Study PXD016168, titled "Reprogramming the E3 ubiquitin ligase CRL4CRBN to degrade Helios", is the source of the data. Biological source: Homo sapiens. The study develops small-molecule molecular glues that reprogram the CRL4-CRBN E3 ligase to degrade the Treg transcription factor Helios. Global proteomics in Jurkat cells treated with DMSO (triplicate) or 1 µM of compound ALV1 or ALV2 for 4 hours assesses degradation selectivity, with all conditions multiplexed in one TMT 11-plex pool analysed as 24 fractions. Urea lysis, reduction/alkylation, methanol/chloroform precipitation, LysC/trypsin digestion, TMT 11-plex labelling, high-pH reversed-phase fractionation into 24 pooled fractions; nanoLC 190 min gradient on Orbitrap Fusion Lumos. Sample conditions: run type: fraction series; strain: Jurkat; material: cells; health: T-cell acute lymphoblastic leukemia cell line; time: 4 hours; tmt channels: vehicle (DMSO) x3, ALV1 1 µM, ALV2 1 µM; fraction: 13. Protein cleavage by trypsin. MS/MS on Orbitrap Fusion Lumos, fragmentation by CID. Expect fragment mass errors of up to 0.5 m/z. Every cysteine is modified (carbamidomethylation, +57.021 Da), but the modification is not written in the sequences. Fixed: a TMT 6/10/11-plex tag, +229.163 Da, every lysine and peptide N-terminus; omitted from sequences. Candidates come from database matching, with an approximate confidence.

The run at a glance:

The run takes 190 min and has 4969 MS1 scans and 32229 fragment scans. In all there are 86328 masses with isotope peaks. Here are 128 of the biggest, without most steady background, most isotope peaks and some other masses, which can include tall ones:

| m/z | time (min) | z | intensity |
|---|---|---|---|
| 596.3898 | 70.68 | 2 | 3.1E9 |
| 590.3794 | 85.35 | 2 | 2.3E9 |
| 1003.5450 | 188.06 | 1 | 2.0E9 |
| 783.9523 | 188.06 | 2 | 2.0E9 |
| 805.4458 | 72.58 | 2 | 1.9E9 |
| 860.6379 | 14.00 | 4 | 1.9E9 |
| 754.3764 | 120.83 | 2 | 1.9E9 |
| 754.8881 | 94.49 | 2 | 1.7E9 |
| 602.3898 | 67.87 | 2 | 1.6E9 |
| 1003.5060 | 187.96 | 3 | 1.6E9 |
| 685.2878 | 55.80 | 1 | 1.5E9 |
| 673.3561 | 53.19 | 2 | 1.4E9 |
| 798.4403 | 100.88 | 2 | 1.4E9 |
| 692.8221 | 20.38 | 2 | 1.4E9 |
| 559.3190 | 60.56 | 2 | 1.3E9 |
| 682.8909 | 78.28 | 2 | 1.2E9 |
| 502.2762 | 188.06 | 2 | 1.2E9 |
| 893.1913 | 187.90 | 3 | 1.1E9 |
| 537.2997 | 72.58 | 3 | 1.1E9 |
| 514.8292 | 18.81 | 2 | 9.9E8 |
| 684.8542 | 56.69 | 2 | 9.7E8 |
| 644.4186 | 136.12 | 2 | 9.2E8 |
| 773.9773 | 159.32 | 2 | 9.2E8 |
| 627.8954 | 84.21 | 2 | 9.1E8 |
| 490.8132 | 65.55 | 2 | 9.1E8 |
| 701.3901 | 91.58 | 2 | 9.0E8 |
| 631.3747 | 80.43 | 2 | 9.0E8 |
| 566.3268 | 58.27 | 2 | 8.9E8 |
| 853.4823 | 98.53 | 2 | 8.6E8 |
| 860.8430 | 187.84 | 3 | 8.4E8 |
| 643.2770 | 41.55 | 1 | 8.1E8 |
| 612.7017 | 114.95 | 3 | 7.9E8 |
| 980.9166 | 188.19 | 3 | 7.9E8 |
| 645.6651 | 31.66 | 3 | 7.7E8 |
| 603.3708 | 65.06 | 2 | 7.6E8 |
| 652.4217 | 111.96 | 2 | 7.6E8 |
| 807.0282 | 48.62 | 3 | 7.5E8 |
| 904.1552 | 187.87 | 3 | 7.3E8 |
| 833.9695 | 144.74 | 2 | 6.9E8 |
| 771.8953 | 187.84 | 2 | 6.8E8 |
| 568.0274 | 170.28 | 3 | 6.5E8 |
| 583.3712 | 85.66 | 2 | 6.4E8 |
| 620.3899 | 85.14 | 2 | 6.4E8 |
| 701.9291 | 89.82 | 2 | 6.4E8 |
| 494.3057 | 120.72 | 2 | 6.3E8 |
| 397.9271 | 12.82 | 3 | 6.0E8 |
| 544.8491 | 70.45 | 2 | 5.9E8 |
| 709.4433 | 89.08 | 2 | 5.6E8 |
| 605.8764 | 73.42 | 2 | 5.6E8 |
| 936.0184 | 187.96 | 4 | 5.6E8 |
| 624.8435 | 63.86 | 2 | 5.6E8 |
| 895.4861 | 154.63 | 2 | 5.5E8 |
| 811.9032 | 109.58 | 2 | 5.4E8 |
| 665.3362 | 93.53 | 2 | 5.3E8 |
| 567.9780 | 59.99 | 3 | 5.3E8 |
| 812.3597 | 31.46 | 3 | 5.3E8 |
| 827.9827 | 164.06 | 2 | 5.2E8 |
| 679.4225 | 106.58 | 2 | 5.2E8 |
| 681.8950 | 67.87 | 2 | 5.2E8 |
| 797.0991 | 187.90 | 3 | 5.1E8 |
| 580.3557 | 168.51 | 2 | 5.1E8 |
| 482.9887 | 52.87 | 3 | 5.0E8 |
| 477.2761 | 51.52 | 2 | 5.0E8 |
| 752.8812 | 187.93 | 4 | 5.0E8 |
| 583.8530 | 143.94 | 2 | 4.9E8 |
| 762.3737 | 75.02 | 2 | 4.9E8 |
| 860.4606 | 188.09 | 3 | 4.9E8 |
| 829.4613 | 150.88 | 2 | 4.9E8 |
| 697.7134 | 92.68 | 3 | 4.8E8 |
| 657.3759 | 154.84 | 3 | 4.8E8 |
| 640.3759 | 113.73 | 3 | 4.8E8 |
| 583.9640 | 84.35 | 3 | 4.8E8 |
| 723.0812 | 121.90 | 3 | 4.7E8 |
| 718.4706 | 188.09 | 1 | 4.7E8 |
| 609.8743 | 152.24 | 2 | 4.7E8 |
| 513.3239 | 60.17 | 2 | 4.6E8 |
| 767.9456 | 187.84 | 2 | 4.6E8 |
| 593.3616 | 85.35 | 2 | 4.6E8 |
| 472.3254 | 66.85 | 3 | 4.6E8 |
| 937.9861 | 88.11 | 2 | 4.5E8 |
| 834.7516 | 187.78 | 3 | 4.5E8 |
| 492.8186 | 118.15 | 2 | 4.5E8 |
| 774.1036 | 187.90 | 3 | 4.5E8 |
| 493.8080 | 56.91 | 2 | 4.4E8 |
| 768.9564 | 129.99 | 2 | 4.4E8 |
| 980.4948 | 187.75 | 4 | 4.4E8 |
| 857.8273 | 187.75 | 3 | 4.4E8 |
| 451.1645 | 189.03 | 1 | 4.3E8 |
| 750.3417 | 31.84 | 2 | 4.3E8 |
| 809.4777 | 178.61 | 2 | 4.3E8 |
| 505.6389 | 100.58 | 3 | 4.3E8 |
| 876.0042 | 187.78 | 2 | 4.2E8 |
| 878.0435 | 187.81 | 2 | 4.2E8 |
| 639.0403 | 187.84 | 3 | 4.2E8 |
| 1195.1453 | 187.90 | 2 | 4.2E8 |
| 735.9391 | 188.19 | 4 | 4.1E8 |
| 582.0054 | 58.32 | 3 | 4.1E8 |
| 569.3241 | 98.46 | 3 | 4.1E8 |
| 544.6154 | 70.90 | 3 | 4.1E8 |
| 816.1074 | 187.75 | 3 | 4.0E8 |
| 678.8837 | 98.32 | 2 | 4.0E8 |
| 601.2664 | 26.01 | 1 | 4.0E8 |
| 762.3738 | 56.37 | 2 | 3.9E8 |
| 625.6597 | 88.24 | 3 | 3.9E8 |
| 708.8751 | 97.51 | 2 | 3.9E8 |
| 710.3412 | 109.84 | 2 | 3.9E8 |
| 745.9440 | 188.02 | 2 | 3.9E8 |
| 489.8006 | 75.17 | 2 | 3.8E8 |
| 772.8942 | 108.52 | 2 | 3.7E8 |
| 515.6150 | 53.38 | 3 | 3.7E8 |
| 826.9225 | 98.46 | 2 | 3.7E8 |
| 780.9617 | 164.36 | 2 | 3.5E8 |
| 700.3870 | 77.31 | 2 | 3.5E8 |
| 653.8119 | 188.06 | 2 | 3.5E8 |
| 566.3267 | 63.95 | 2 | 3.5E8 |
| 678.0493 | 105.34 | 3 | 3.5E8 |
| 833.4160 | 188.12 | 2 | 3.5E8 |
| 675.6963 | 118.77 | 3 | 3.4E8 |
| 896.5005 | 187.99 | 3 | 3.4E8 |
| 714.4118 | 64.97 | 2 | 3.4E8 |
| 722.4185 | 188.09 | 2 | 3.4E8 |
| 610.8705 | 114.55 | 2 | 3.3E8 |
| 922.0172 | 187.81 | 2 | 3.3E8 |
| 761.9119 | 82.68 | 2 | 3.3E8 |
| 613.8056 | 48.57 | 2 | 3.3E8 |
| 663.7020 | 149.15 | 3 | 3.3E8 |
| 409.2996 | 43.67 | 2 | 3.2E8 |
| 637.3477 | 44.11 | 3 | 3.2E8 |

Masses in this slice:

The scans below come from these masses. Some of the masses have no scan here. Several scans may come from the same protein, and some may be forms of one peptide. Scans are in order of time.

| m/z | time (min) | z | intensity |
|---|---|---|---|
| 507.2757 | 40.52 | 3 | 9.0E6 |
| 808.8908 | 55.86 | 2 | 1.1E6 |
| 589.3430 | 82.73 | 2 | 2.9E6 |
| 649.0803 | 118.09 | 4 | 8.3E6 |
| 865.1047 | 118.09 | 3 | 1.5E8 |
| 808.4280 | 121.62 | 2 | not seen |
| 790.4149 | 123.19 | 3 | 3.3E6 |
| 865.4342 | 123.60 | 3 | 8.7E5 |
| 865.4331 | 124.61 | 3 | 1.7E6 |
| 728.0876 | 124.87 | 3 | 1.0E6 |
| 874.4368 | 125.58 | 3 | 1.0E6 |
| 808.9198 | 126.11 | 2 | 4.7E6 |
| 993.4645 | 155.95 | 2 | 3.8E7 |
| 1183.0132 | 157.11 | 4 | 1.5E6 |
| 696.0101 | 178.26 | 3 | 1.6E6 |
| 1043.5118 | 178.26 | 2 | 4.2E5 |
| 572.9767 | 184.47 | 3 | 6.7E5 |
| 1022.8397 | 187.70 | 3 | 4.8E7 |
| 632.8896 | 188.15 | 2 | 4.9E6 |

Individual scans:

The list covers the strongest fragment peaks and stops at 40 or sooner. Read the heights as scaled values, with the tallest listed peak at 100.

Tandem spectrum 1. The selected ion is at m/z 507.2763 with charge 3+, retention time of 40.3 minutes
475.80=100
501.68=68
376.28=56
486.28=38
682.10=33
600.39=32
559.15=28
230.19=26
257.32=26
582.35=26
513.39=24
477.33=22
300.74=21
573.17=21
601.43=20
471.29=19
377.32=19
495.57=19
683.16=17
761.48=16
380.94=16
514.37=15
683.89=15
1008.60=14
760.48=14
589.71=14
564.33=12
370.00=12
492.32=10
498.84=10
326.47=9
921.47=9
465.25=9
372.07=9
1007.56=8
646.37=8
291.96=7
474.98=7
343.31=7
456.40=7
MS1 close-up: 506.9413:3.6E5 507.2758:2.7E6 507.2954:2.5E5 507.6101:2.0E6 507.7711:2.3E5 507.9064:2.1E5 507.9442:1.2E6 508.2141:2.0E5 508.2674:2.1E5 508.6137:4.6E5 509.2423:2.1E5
Peptide: LLGSCCSHK
Assignment confidence: very strong, 99%
Fragment matches: 257.32 [y2++ or b3++], 300.74 [b4++ or y3++], 343.31 [b1], 376.28 [y1], 377.32 [y1 isotope], 380.94 [b5++ or y4++], 456.40 [b2], 501.68 [p-H2O+++], 513.39 [y2 or b3], 573.17 [b8++], 589.71 [y8++], 600.39 [y3 or b4], 760.48 [b5 or y4]

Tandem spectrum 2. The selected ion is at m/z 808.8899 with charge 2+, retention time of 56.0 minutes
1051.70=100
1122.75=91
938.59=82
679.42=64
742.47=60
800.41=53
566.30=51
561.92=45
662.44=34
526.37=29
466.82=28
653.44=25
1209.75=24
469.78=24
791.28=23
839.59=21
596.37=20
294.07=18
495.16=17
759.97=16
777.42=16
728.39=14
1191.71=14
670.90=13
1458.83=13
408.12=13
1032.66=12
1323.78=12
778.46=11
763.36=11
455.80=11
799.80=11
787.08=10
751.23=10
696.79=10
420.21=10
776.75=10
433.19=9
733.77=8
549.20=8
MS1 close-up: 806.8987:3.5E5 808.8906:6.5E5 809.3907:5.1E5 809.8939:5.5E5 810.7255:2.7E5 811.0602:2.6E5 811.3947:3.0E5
Peptide: QAHLCVLASNCD
Assignment confidence: very strong, 99%
Fragment matches: 294.07 [y2], 408.12 [y3], 495.16 [y4], 526.37 [b7++], 561.92 [b8++], 566.30 [y5], 662.44 [b4-NH3 or b10++], 679.42 [y6 or b4], 742.47 [b11++], 799.80 [p-H2O++], 839.59 [b5], 938.59 [y8 or b6], 1051.70 [y9 or b7], 1122.75 [b8], 1191.71 [b9-H2O], 1209.75 [b9], 1323.78 [b10]

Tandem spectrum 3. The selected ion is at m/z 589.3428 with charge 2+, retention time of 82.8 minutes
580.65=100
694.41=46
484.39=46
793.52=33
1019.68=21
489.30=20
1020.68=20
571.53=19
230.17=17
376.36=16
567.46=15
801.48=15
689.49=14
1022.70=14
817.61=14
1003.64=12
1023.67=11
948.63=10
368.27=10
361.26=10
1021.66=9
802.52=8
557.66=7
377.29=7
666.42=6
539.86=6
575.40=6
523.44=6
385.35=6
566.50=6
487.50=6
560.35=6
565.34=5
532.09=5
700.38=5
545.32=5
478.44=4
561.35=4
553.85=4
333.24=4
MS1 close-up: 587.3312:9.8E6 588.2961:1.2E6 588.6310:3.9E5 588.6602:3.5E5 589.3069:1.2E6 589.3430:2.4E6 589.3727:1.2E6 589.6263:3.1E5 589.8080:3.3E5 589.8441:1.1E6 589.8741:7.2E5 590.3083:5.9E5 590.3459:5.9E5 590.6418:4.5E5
Peptide: FTSEVPIR
Assignment confidence: very strong, 99%
Fragment matches: 368.27 [y3-NH3], 377.29 [b1], 385.35 [y3], 478.44 [b2], 484.39 [y4], 565.34 [b3], 580.65 [p-H2O++], 666.42 [a4], 694.41 [b4], 700.38 [y6], 793.52 [b5], 801.48 [y7], 802.52 [y7 isotope], 1003.64 [b7]

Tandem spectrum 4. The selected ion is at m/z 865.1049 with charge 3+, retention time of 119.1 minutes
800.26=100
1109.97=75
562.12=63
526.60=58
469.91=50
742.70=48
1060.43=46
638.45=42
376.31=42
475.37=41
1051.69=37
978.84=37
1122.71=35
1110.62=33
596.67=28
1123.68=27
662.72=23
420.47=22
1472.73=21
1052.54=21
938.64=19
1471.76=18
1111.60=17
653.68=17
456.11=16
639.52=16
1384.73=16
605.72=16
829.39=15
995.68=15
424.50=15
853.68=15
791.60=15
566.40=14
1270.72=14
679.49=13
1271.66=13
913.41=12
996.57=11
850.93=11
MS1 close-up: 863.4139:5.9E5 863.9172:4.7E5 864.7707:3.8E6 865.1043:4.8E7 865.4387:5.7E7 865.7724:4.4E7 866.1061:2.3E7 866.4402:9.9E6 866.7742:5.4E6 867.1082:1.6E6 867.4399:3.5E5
Against scan 2, the neutral mass is about 976.53 Da heavier. The peaks in common include scan 2's b7++, b8, b8++ and b11++. Shifted by that mass: scan 2's y2 to 1270.72 (y8 here), y3 to 1384.73 (y9 here), y4 to 1471.76 (y10 here).
Peptide: QAHLCVLASNCDEPMYVK
Assignment confidence: very strong, 99%
Fragment matches: 376.31 [y1], 420.47 [b5++], 469.91 [b6++], 475.37 [y2], 526.60 [b7++], 562.12 [b8++], 566.40 [b3], 596.67 [b9-H2O++], 605.72 [b9++], 638.45 [y3], 639.52 [y3 isotope], 653.68 [b10-H2O++], 662.72 [b10++], 679.49 [b4], 742.70 [b11++], 800.26 [b12++], 913.41 [b14++], 938.64 [b6], 978.84 [b15++], 995.68 [y6], 996.57 [y6 isotope], 1051.69 [b7], 1052.54 [b7 isotope], 1060.43 [b16++], 1109.97 [b17++], 1110.62 [y7], 1111.60 [y7 isotope], 1122.71 [b8], 1123.68 [b8 isotope], 1270.72 [y8], 1271.66 [y8 isotope], 1384.73 [y9], 1471.76 [y10]

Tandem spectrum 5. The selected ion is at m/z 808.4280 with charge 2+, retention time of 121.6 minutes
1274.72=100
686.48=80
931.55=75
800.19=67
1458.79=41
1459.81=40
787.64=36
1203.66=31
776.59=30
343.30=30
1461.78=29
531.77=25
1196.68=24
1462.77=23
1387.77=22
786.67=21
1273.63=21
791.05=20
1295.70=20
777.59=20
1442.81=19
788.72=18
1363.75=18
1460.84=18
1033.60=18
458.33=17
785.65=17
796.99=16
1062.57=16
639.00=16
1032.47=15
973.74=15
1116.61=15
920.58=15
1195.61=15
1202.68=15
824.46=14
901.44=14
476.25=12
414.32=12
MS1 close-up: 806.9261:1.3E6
Peptide: IASCNGSIYVFR
Assignment confidence: strong, 90%
Fragment matches: 343.30 [b1], 414.32 [b2], 824.46 [y7-NH3], 901.44 [b7-H2O], 1032.47 [b8], 1195.61 [b9], 1202.68 [y10], 1273.63 [y11]

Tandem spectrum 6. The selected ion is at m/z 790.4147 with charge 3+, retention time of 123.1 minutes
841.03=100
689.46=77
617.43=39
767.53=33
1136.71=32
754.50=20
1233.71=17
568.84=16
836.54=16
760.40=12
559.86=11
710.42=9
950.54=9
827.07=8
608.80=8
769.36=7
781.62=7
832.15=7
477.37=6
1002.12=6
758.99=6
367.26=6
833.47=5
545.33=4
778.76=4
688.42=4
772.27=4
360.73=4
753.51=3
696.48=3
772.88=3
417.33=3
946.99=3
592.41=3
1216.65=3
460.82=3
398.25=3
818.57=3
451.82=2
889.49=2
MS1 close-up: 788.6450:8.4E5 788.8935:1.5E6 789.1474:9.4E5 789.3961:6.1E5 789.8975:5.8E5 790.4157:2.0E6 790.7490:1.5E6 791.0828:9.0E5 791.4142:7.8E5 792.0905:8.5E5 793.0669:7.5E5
Peptide: HPGQALSSEPWNFPDTK
Assignment confidence: very strong, 99%
Fragment matches: 360.73 [b5++], 367.26 [b1], 417.33 [b6++], 460.82 [b7++], 477.37 [y2], 559.86 [b9-H2O++], 568.84 [b9++ or y7++], 592.41 [y3], 617.43 [y8++ or b10++], 689.46 [y4], 710.42 [b11++], 767.53 [b12++], 818.57 [y5-H2O], 832.15 [b13-H2O++], 833.47 [b6], 836.54 [y5], 841.03 [b13++], 889.49 [b14++], 946.99 [b15++], 950.54 [y6], 1002.12 [y16++], 1136.71 [y7 or b9], 1233.71 [y8 or b10]

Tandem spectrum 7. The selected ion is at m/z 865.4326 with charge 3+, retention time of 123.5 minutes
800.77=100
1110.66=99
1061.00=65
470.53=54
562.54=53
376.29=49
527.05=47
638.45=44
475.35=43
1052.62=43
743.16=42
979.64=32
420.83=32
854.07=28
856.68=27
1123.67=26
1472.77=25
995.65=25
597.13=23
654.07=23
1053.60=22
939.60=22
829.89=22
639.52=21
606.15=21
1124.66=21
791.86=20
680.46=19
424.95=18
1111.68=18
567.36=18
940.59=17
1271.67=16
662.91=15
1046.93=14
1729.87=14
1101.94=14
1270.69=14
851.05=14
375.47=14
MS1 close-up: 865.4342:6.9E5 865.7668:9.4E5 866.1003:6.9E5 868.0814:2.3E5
Compared with scan 4, this peptide measures about 0.98 Da heavier. Shared peaks include scan 4's b10++, b11++, y1, y2, y3, y6, y7 and y8.
Peptide: Q[Deamidated]AHLCVLASNCDEPMYVK
Assignment confidence: strong, 85%
Fragment matches: 376.29 [y1], 420.83 [b5++], 470.53 [b6++], 475.35 [y2], 527.05 [b7++], 562.54 [b8++], 567.36 [b3], 597.13 [b9-H2O++], 606.15 [b9++], 638.45 [y3], 639.52 [y3 isotope], 654.07 [b10-H2O++], 662.91 [b10++], 680.46 [b4], 743.16 [b11++], 791.86 [b12-NH3++ or b12-H2O++], 800.77 [b12++], 939.60 [b6], 995.65 [y6], 1052.62 [b7], 1053.60 [b7 isotope], 1110.66 [y7], 1111.68 [y7 isotope], 1123.67 [b8], 1124.66 [b8 isotope], 1270.69 [y8]

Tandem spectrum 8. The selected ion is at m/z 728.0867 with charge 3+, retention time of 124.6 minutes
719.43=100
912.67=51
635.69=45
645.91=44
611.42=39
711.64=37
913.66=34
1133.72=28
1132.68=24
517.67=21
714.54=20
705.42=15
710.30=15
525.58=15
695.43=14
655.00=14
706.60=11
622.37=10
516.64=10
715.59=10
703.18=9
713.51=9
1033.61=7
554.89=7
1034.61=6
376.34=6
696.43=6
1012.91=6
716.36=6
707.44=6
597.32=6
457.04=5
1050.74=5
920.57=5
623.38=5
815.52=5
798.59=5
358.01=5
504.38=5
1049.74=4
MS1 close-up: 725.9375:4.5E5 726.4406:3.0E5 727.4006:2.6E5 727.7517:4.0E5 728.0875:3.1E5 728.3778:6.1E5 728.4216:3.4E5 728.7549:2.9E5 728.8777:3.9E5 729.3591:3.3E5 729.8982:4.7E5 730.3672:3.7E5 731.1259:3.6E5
Peptide: GSTFPSNLVHPTPLQK selected as M+1
Assignment confidence: very strong, 99%
Fragment matches: 358.01 [y4++], 376.34 [y1], 457.04 [y6++], 504.38 [y2], 517.67 [b8++], 525.58 [y7++], 622.37 [b4], 623.38 [b4 isotope], 635.69 [b10++], 714.54 [y4], 715.59 [y4 isotope], 719.43 [b5], 798.59 [y5-NH3], 815.52 [y5], 912.67 [y6], 913.66 [y6 isotope], 920.57 [b7], 1033.61 [b8], 1049.74 [y7], 1132.68 [b9]

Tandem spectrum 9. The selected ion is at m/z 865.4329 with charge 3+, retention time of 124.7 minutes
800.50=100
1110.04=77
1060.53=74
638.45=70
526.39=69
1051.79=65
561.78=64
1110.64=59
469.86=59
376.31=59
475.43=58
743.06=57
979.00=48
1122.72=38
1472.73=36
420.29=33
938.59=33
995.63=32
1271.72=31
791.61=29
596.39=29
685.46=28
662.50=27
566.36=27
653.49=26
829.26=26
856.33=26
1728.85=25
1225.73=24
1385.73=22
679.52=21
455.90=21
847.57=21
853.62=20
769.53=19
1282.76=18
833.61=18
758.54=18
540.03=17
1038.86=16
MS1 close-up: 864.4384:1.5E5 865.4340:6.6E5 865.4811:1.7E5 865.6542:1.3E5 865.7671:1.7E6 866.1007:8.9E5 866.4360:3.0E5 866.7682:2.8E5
The same precursor as scan 7. A modification may sit on another residue here, which would move the fragments between the two sites. Recurring here: scan 7's b11++, b12++, y1, y2, y3, y6 and y7.
Peptide: QAHLCVLASN[Deamidated]CDEPMYVK
Assignment confidence: strong, 95%
Fragment matches: 376.31 [y1], 420.29 [b5++], 469.86 [b6++], 475.43 [y2], 526.39 [b7++], 561.78 [b8++], 566.36 [b3], 596.39 [b9-H2O++], 638.45 [y3], 662.50 [b4-NH3], 679.52 [b4], 743.06 [b11++], 769.53 [y4], 791.61 [b12-H2O++], 800.50 [b12++], 829.26 [y12++], 856.33 [b13-H2O++ or b13-NH3++], 938.59 [b6], 979.00 [b15++], 995.63 [y6], 1051.79 [b7 or b16-H2O++], 1060.53 [b16++], 1110.04 [b17++], 1110.64 [y7], 1122.72 [b8], 1385.73 [y9], 1472.73 [y10], 1728.85 [b13]

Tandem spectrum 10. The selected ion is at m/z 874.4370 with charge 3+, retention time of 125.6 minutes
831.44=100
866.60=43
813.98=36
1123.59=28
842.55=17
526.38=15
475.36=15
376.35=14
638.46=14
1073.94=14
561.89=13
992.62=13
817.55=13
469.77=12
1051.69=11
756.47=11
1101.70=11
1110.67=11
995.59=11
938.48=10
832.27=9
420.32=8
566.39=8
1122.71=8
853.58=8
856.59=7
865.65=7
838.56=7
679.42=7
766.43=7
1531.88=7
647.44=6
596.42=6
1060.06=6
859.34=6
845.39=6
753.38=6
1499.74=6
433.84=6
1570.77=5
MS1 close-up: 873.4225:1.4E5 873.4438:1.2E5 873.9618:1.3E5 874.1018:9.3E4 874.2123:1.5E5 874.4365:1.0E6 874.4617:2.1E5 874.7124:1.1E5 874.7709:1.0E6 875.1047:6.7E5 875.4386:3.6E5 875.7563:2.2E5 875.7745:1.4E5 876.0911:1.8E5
Relative to scan 4, the neutral mass is about 28.00 Da heavier. Shared peaks include scan 4's b7++, b8, b8++, y1, y2, y3, y6 and y7. Shifted by that mass, divided by the ion's charge: that scan's b11++ to 756.47, b12++ to 813.98, b15++ to 992.62, b16++ to 1073.94, y10 to 1499.74.
Peptide: QAHLCVLAS[Formyl]NCDEPMYVK
Assignment confidence: strong, 85%
Fragment matches: 376.35 [y1], 420.32 [b5++], 433.84 [y5++], 469.77 [b6++], 475.36 [y2], 526.38 [b7++], 561.89 [b8++], 566.39 [b3], 638.46 [y3], 679.42 [b4], 756.47 [b11++], 813.98 [b12++], 842.55 [y12++], 866.60 [y5], 938.48 [b6], 992.62 [b15++], 995.59 [y6], 1051.69 [b7], 1073.94 [b16++], 1110.67 [y7], 1122.71 [b8], 1123.59 [b17++ or y17-H2O++], 1499.74 [y10], 1570.77 [y11]

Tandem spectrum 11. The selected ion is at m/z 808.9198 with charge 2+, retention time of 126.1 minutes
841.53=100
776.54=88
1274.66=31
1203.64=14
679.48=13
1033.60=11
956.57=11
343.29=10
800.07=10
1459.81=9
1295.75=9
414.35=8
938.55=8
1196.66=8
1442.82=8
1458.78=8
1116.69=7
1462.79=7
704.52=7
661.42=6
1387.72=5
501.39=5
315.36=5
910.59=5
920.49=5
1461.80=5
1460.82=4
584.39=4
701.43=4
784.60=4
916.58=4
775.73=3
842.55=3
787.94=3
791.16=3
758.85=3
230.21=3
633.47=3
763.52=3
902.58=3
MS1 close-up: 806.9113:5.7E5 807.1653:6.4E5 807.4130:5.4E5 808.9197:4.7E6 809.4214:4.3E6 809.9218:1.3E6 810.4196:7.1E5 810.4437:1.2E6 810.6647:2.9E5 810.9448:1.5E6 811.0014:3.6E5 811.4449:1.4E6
Peptide: IASCN[Deamidated]GSIYVFR
Assignment confidence: very strong, 98%
Fragment matches: 315.36 [a1], 343.29 [b1], 414.35 [b2], 501.39 [b3], 584.39 [y4], 633.47 [a4], 661.42 [b4], 679.48 [y5-H2O], 776.54 [b5], 784.60 [y6], 800.07 [p-H2O++], 841.53 [y7], 842.55 [y7 isotope], 902.58 [b7-H2O], 920.49 [b7], 938.55 [y8-H2O], 956.57 [y8], 1033.60 [b8], 1116.69 [y9], 1196.66 [b9], 1203.64 [y10], 1274.66 [y11], 1295.75 [b10], 1442.82 [b11]

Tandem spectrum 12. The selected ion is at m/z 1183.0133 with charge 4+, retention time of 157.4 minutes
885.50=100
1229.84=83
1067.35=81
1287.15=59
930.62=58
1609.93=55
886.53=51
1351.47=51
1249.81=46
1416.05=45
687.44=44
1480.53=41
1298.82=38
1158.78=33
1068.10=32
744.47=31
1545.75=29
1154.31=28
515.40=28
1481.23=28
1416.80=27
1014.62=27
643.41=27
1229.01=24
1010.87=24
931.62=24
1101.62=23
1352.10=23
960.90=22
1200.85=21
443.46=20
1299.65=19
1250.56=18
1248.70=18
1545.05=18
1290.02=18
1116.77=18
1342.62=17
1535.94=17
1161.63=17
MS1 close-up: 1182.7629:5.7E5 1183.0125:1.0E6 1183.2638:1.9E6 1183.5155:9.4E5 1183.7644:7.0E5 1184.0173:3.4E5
Peptide: no reliable match

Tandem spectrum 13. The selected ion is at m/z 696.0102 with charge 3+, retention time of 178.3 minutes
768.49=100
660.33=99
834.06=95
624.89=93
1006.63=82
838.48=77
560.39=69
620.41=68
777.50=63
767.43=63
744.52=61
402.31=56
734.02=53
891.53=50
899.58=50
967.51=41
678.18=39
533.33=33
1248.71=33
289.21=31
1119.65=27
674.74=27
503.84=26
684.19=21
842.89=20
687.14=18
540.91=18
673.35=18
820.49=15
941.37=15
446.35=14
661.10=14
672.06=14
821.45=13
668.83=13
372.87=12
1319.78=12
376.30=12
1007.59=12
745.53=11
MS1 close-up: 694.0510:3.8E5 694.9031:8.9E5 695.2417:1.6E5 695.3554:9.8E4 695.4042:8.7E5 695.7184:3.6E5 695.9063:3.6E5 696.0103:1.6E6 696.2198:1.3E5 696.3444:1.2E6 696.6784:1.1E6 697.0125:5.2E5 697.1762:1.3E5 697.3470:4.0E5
Peptide: LSENAFDLEAM[Oxidation]SMLNR
Assignment confidence: very strong, 99%
Fragment matches: 289.21 [y2], 372.87 [b5++], 402.31 [y3], 446.35 [b6++], 503.84 [b7++], 533.33 [y4], 540.91 [y9++], 560.39 [b8++], 620.41 [y5], 624.89 [b9++], 660.33 [b10++], 672.06 [y11++], 673.35 [b4], 734.02 [b11++], 744.52 [b5], 745.53 [b5 isotope], 767.43 [y6], 768.49 [b12-H2O++], 777.50 [b12++], 834.06 [b13-H2O++], 838.48 [y7], 842.89 [b13++], 891.53 [b6], 899.58 [b14++], 967.51 [y8], 1006.63 [b7], 1007.59 [b7 isotope], 1119.65 [b8], 1248.71 [b9], 1319.78 [b10]

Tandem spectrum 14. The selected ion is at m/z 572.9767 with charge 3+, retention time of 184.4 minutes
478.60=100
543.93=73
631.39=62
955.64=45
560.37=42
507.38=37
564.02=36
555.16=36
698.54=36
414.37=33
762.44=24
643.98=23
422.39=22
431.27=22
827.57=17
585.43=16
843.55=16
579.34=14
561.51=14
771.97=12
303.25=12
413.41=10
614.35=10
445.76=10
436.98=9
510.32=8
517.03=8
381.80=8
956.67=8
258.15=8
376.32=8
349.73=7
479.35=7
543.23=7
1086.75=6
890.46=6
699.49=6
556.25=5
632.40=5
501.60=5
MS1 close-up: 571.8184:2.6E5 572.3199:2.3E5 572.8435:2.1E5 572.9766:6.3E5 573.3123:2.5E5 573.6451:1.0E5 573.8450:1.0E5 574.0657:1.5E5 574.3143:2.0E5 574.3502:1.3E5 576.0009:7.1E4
Peptide: LELLEQMAEQQR
Assignment confidence: very strong, 99%
Fragment matches: 303.25 [y2], 349.73 [b4++], 381.80 [y6++], 414.37 [b5++ or y3-NH3], 431.27 [y3], 436.98 [y7-H2O++], 445.76 [y7++], 478.60 [b6++], 510.32 [y8++], 543.23 [y4-NH3], 543.93 [b7++], 560.37 [y4], 561.51 [y4 isotope], 579.34 [b8++], 585.43 [b3], 614.35 [y5-NH3 or y10-H2O++], 631.39 [y5], 632.40 [y5 isotope], 643.98 [b9++], 698.54 [b4], 699.49 [b4 isotope], 762.44 [y6], 771.97 [b11++], 827.57 [b5], 890.46 [y7], 955.64 [b6], 956.67 [b6 isotope], 1086.75 [b7]

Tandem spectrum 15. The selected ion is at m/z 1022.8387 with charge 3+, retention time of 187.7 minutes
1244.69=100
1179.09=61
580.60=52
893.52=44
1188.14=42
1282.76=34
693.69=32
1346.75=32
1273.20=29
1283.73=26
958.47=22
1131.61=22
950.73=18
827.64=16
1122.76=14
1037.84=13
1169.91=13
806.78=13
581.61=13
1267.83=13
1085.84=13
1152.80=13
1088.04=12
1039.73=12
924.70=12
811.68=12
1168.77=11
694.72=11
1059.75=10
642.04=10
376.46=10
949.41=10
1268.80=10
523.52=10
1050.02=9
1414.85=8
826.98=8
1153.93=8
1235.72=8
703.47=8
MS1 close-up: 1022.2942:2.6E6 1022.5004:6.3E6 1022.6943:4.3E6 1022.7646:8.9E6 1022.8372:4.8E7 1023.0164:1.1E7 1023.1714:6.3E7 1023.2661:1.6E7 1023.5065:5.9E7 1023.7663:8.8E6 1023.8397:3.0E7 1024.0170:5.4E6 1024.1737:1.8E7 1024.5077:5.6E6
Peptide: SHELDIDENPASDFDDSGSLLGFK
Assignment confidence: very strong, 99%
Fragment matches: 376.46 [y1], 523.52 [y2], 580.60 [y3], 581.61 [y3 isotope], 642.04 [b9++], 693.69 [y4], 694.72 [y4 isotope], 806.78 [y5], 811.68 [b5], 826.98 [b13++], 924.70 [b6], 950.73 [y7], 1037.84 [y8], 1039.73 [b7], 1152.80 [y9], 1153.93 [y9 isotope], 1168.77 [b8], 1267.83 [y10], 1268.80 [y10 isotope], 1282.76 [b9], 1283.73 [b9 isotope], 1414.85 [y11]

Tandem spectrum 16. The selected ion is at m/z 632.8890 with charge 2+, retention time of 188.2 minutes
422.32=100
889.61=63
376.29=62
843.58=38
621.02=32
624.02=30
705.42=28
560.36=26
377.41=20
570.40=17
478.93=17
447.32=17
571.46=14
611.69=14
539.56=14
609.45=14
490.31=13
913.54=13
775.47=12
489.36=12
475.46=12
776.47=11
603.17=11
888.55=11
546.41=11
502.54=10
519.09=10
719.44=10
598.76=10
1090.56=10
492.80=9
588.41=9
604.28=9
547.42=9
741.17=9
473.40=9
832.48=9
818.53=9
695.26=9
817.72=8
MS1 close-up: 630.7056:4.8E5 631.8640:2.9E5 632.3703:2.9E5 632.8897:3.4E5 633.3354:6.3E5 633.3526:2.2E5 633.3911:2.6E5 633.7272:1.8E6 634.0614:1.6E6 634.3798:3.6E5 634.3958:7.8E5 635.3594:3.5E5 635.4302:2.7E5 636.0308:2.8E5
Peptide: M[Oxidation]LQTVAK
Assignment confidence: very strong, 99%
Fragment matches: 376.29 [y1], 377.41 [y1 isotope], 447.32 [y2], 490.31 [b2], 546.41 [y3], 624.02 [p-H2O++], 719.44 [b4], 775.47 [y5], 818.53 [b5], 888.55 [y6], 889.61 [b6]

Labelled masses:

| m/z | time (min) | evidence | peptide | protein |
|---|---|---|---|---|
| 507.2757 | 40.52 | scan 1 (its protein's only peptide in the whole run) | LLGSCCSHK | HIRIP3 (rests on one peptide) |
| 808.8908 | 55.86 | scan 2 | QAHLCVLASNCD | RPS12 |
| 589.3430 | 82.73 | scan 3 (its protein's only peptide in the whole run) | FTSEVPIR | ATG2B (rests on one peptide) |
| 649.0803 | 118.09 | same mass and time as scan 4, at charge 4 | QAHLCVLASNCDEPMYVK | RPS12 |
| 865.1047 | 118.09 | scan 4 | QAHLCVLASNCDEPMYVK | RPS12 |
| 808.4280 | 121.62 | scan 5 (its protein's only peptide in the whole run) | IASCNGSIYVFR | KBTBD4 (rests on one peptide) |
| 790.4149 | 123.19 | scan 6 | HPGQALSSEPWNFPDTK | TGS1 |
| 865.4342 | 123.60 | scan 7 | Q[Deamidated]AHLCVLASNCDEPMYVK | RPS12 |
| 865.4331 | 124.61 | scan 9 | QAHLCVLASN[Deamidated]CDEPMYVK | RPS12 |
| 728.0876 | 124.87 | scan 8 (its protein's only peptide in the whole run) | GSTFPSNLVHPTPLQK selected as M+1 | ATG2B (rests on one peptide) |
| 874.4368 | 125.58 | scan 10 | QAHLCVLAS[Formyl]NCDEPMYVK | RPS12 |
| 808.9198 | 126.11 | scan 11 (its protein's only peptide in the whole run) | IASCN[Deamidated]GSIYVFR | KBTBD4 (rests on one peptide) |
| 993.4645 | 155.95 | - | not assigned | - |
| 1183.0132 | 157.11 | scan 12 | not assigned | - |
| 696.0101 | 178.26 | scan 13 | LSENAFDLEAM[Oxidation]SMLNR | SON |
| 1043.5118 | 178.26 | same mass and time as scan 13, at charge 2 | LSENAFDLEAM[Oxidation]SMLNR | SON |
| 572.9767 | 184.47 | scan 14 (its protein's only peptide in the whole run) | LELLEQMAEQQR | CSPP1 (rests on one peptide) |
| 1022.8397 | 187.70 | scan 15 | SHELDIDENPASDFDDSGSLLGFK | TGS1 |
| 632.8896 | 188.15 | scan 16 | M[Oxidation]LQTVAK | IBTK (or a close relative) |

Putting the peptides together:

- Scans 2, 4, 7, 9 and 10: 2 peptides of Small ribosomal subunit protein eS12 (RPS12, P25398). These scans cover residues 46-63 of its 132 residues.
- Scans 3 and 8: 2 peptides of Autophagy-related protein 2 homolog B (ATG2B, Q96BY7). These scans cover residues 473-488 and 1813-1820 of its 2078 residues.
- Scans 6 and 15: 2 peptides of Trimethylguanosine synthase (TGS1, Q96RS0). These scans cover residues 218-234 and 427-450 of its 853 residues.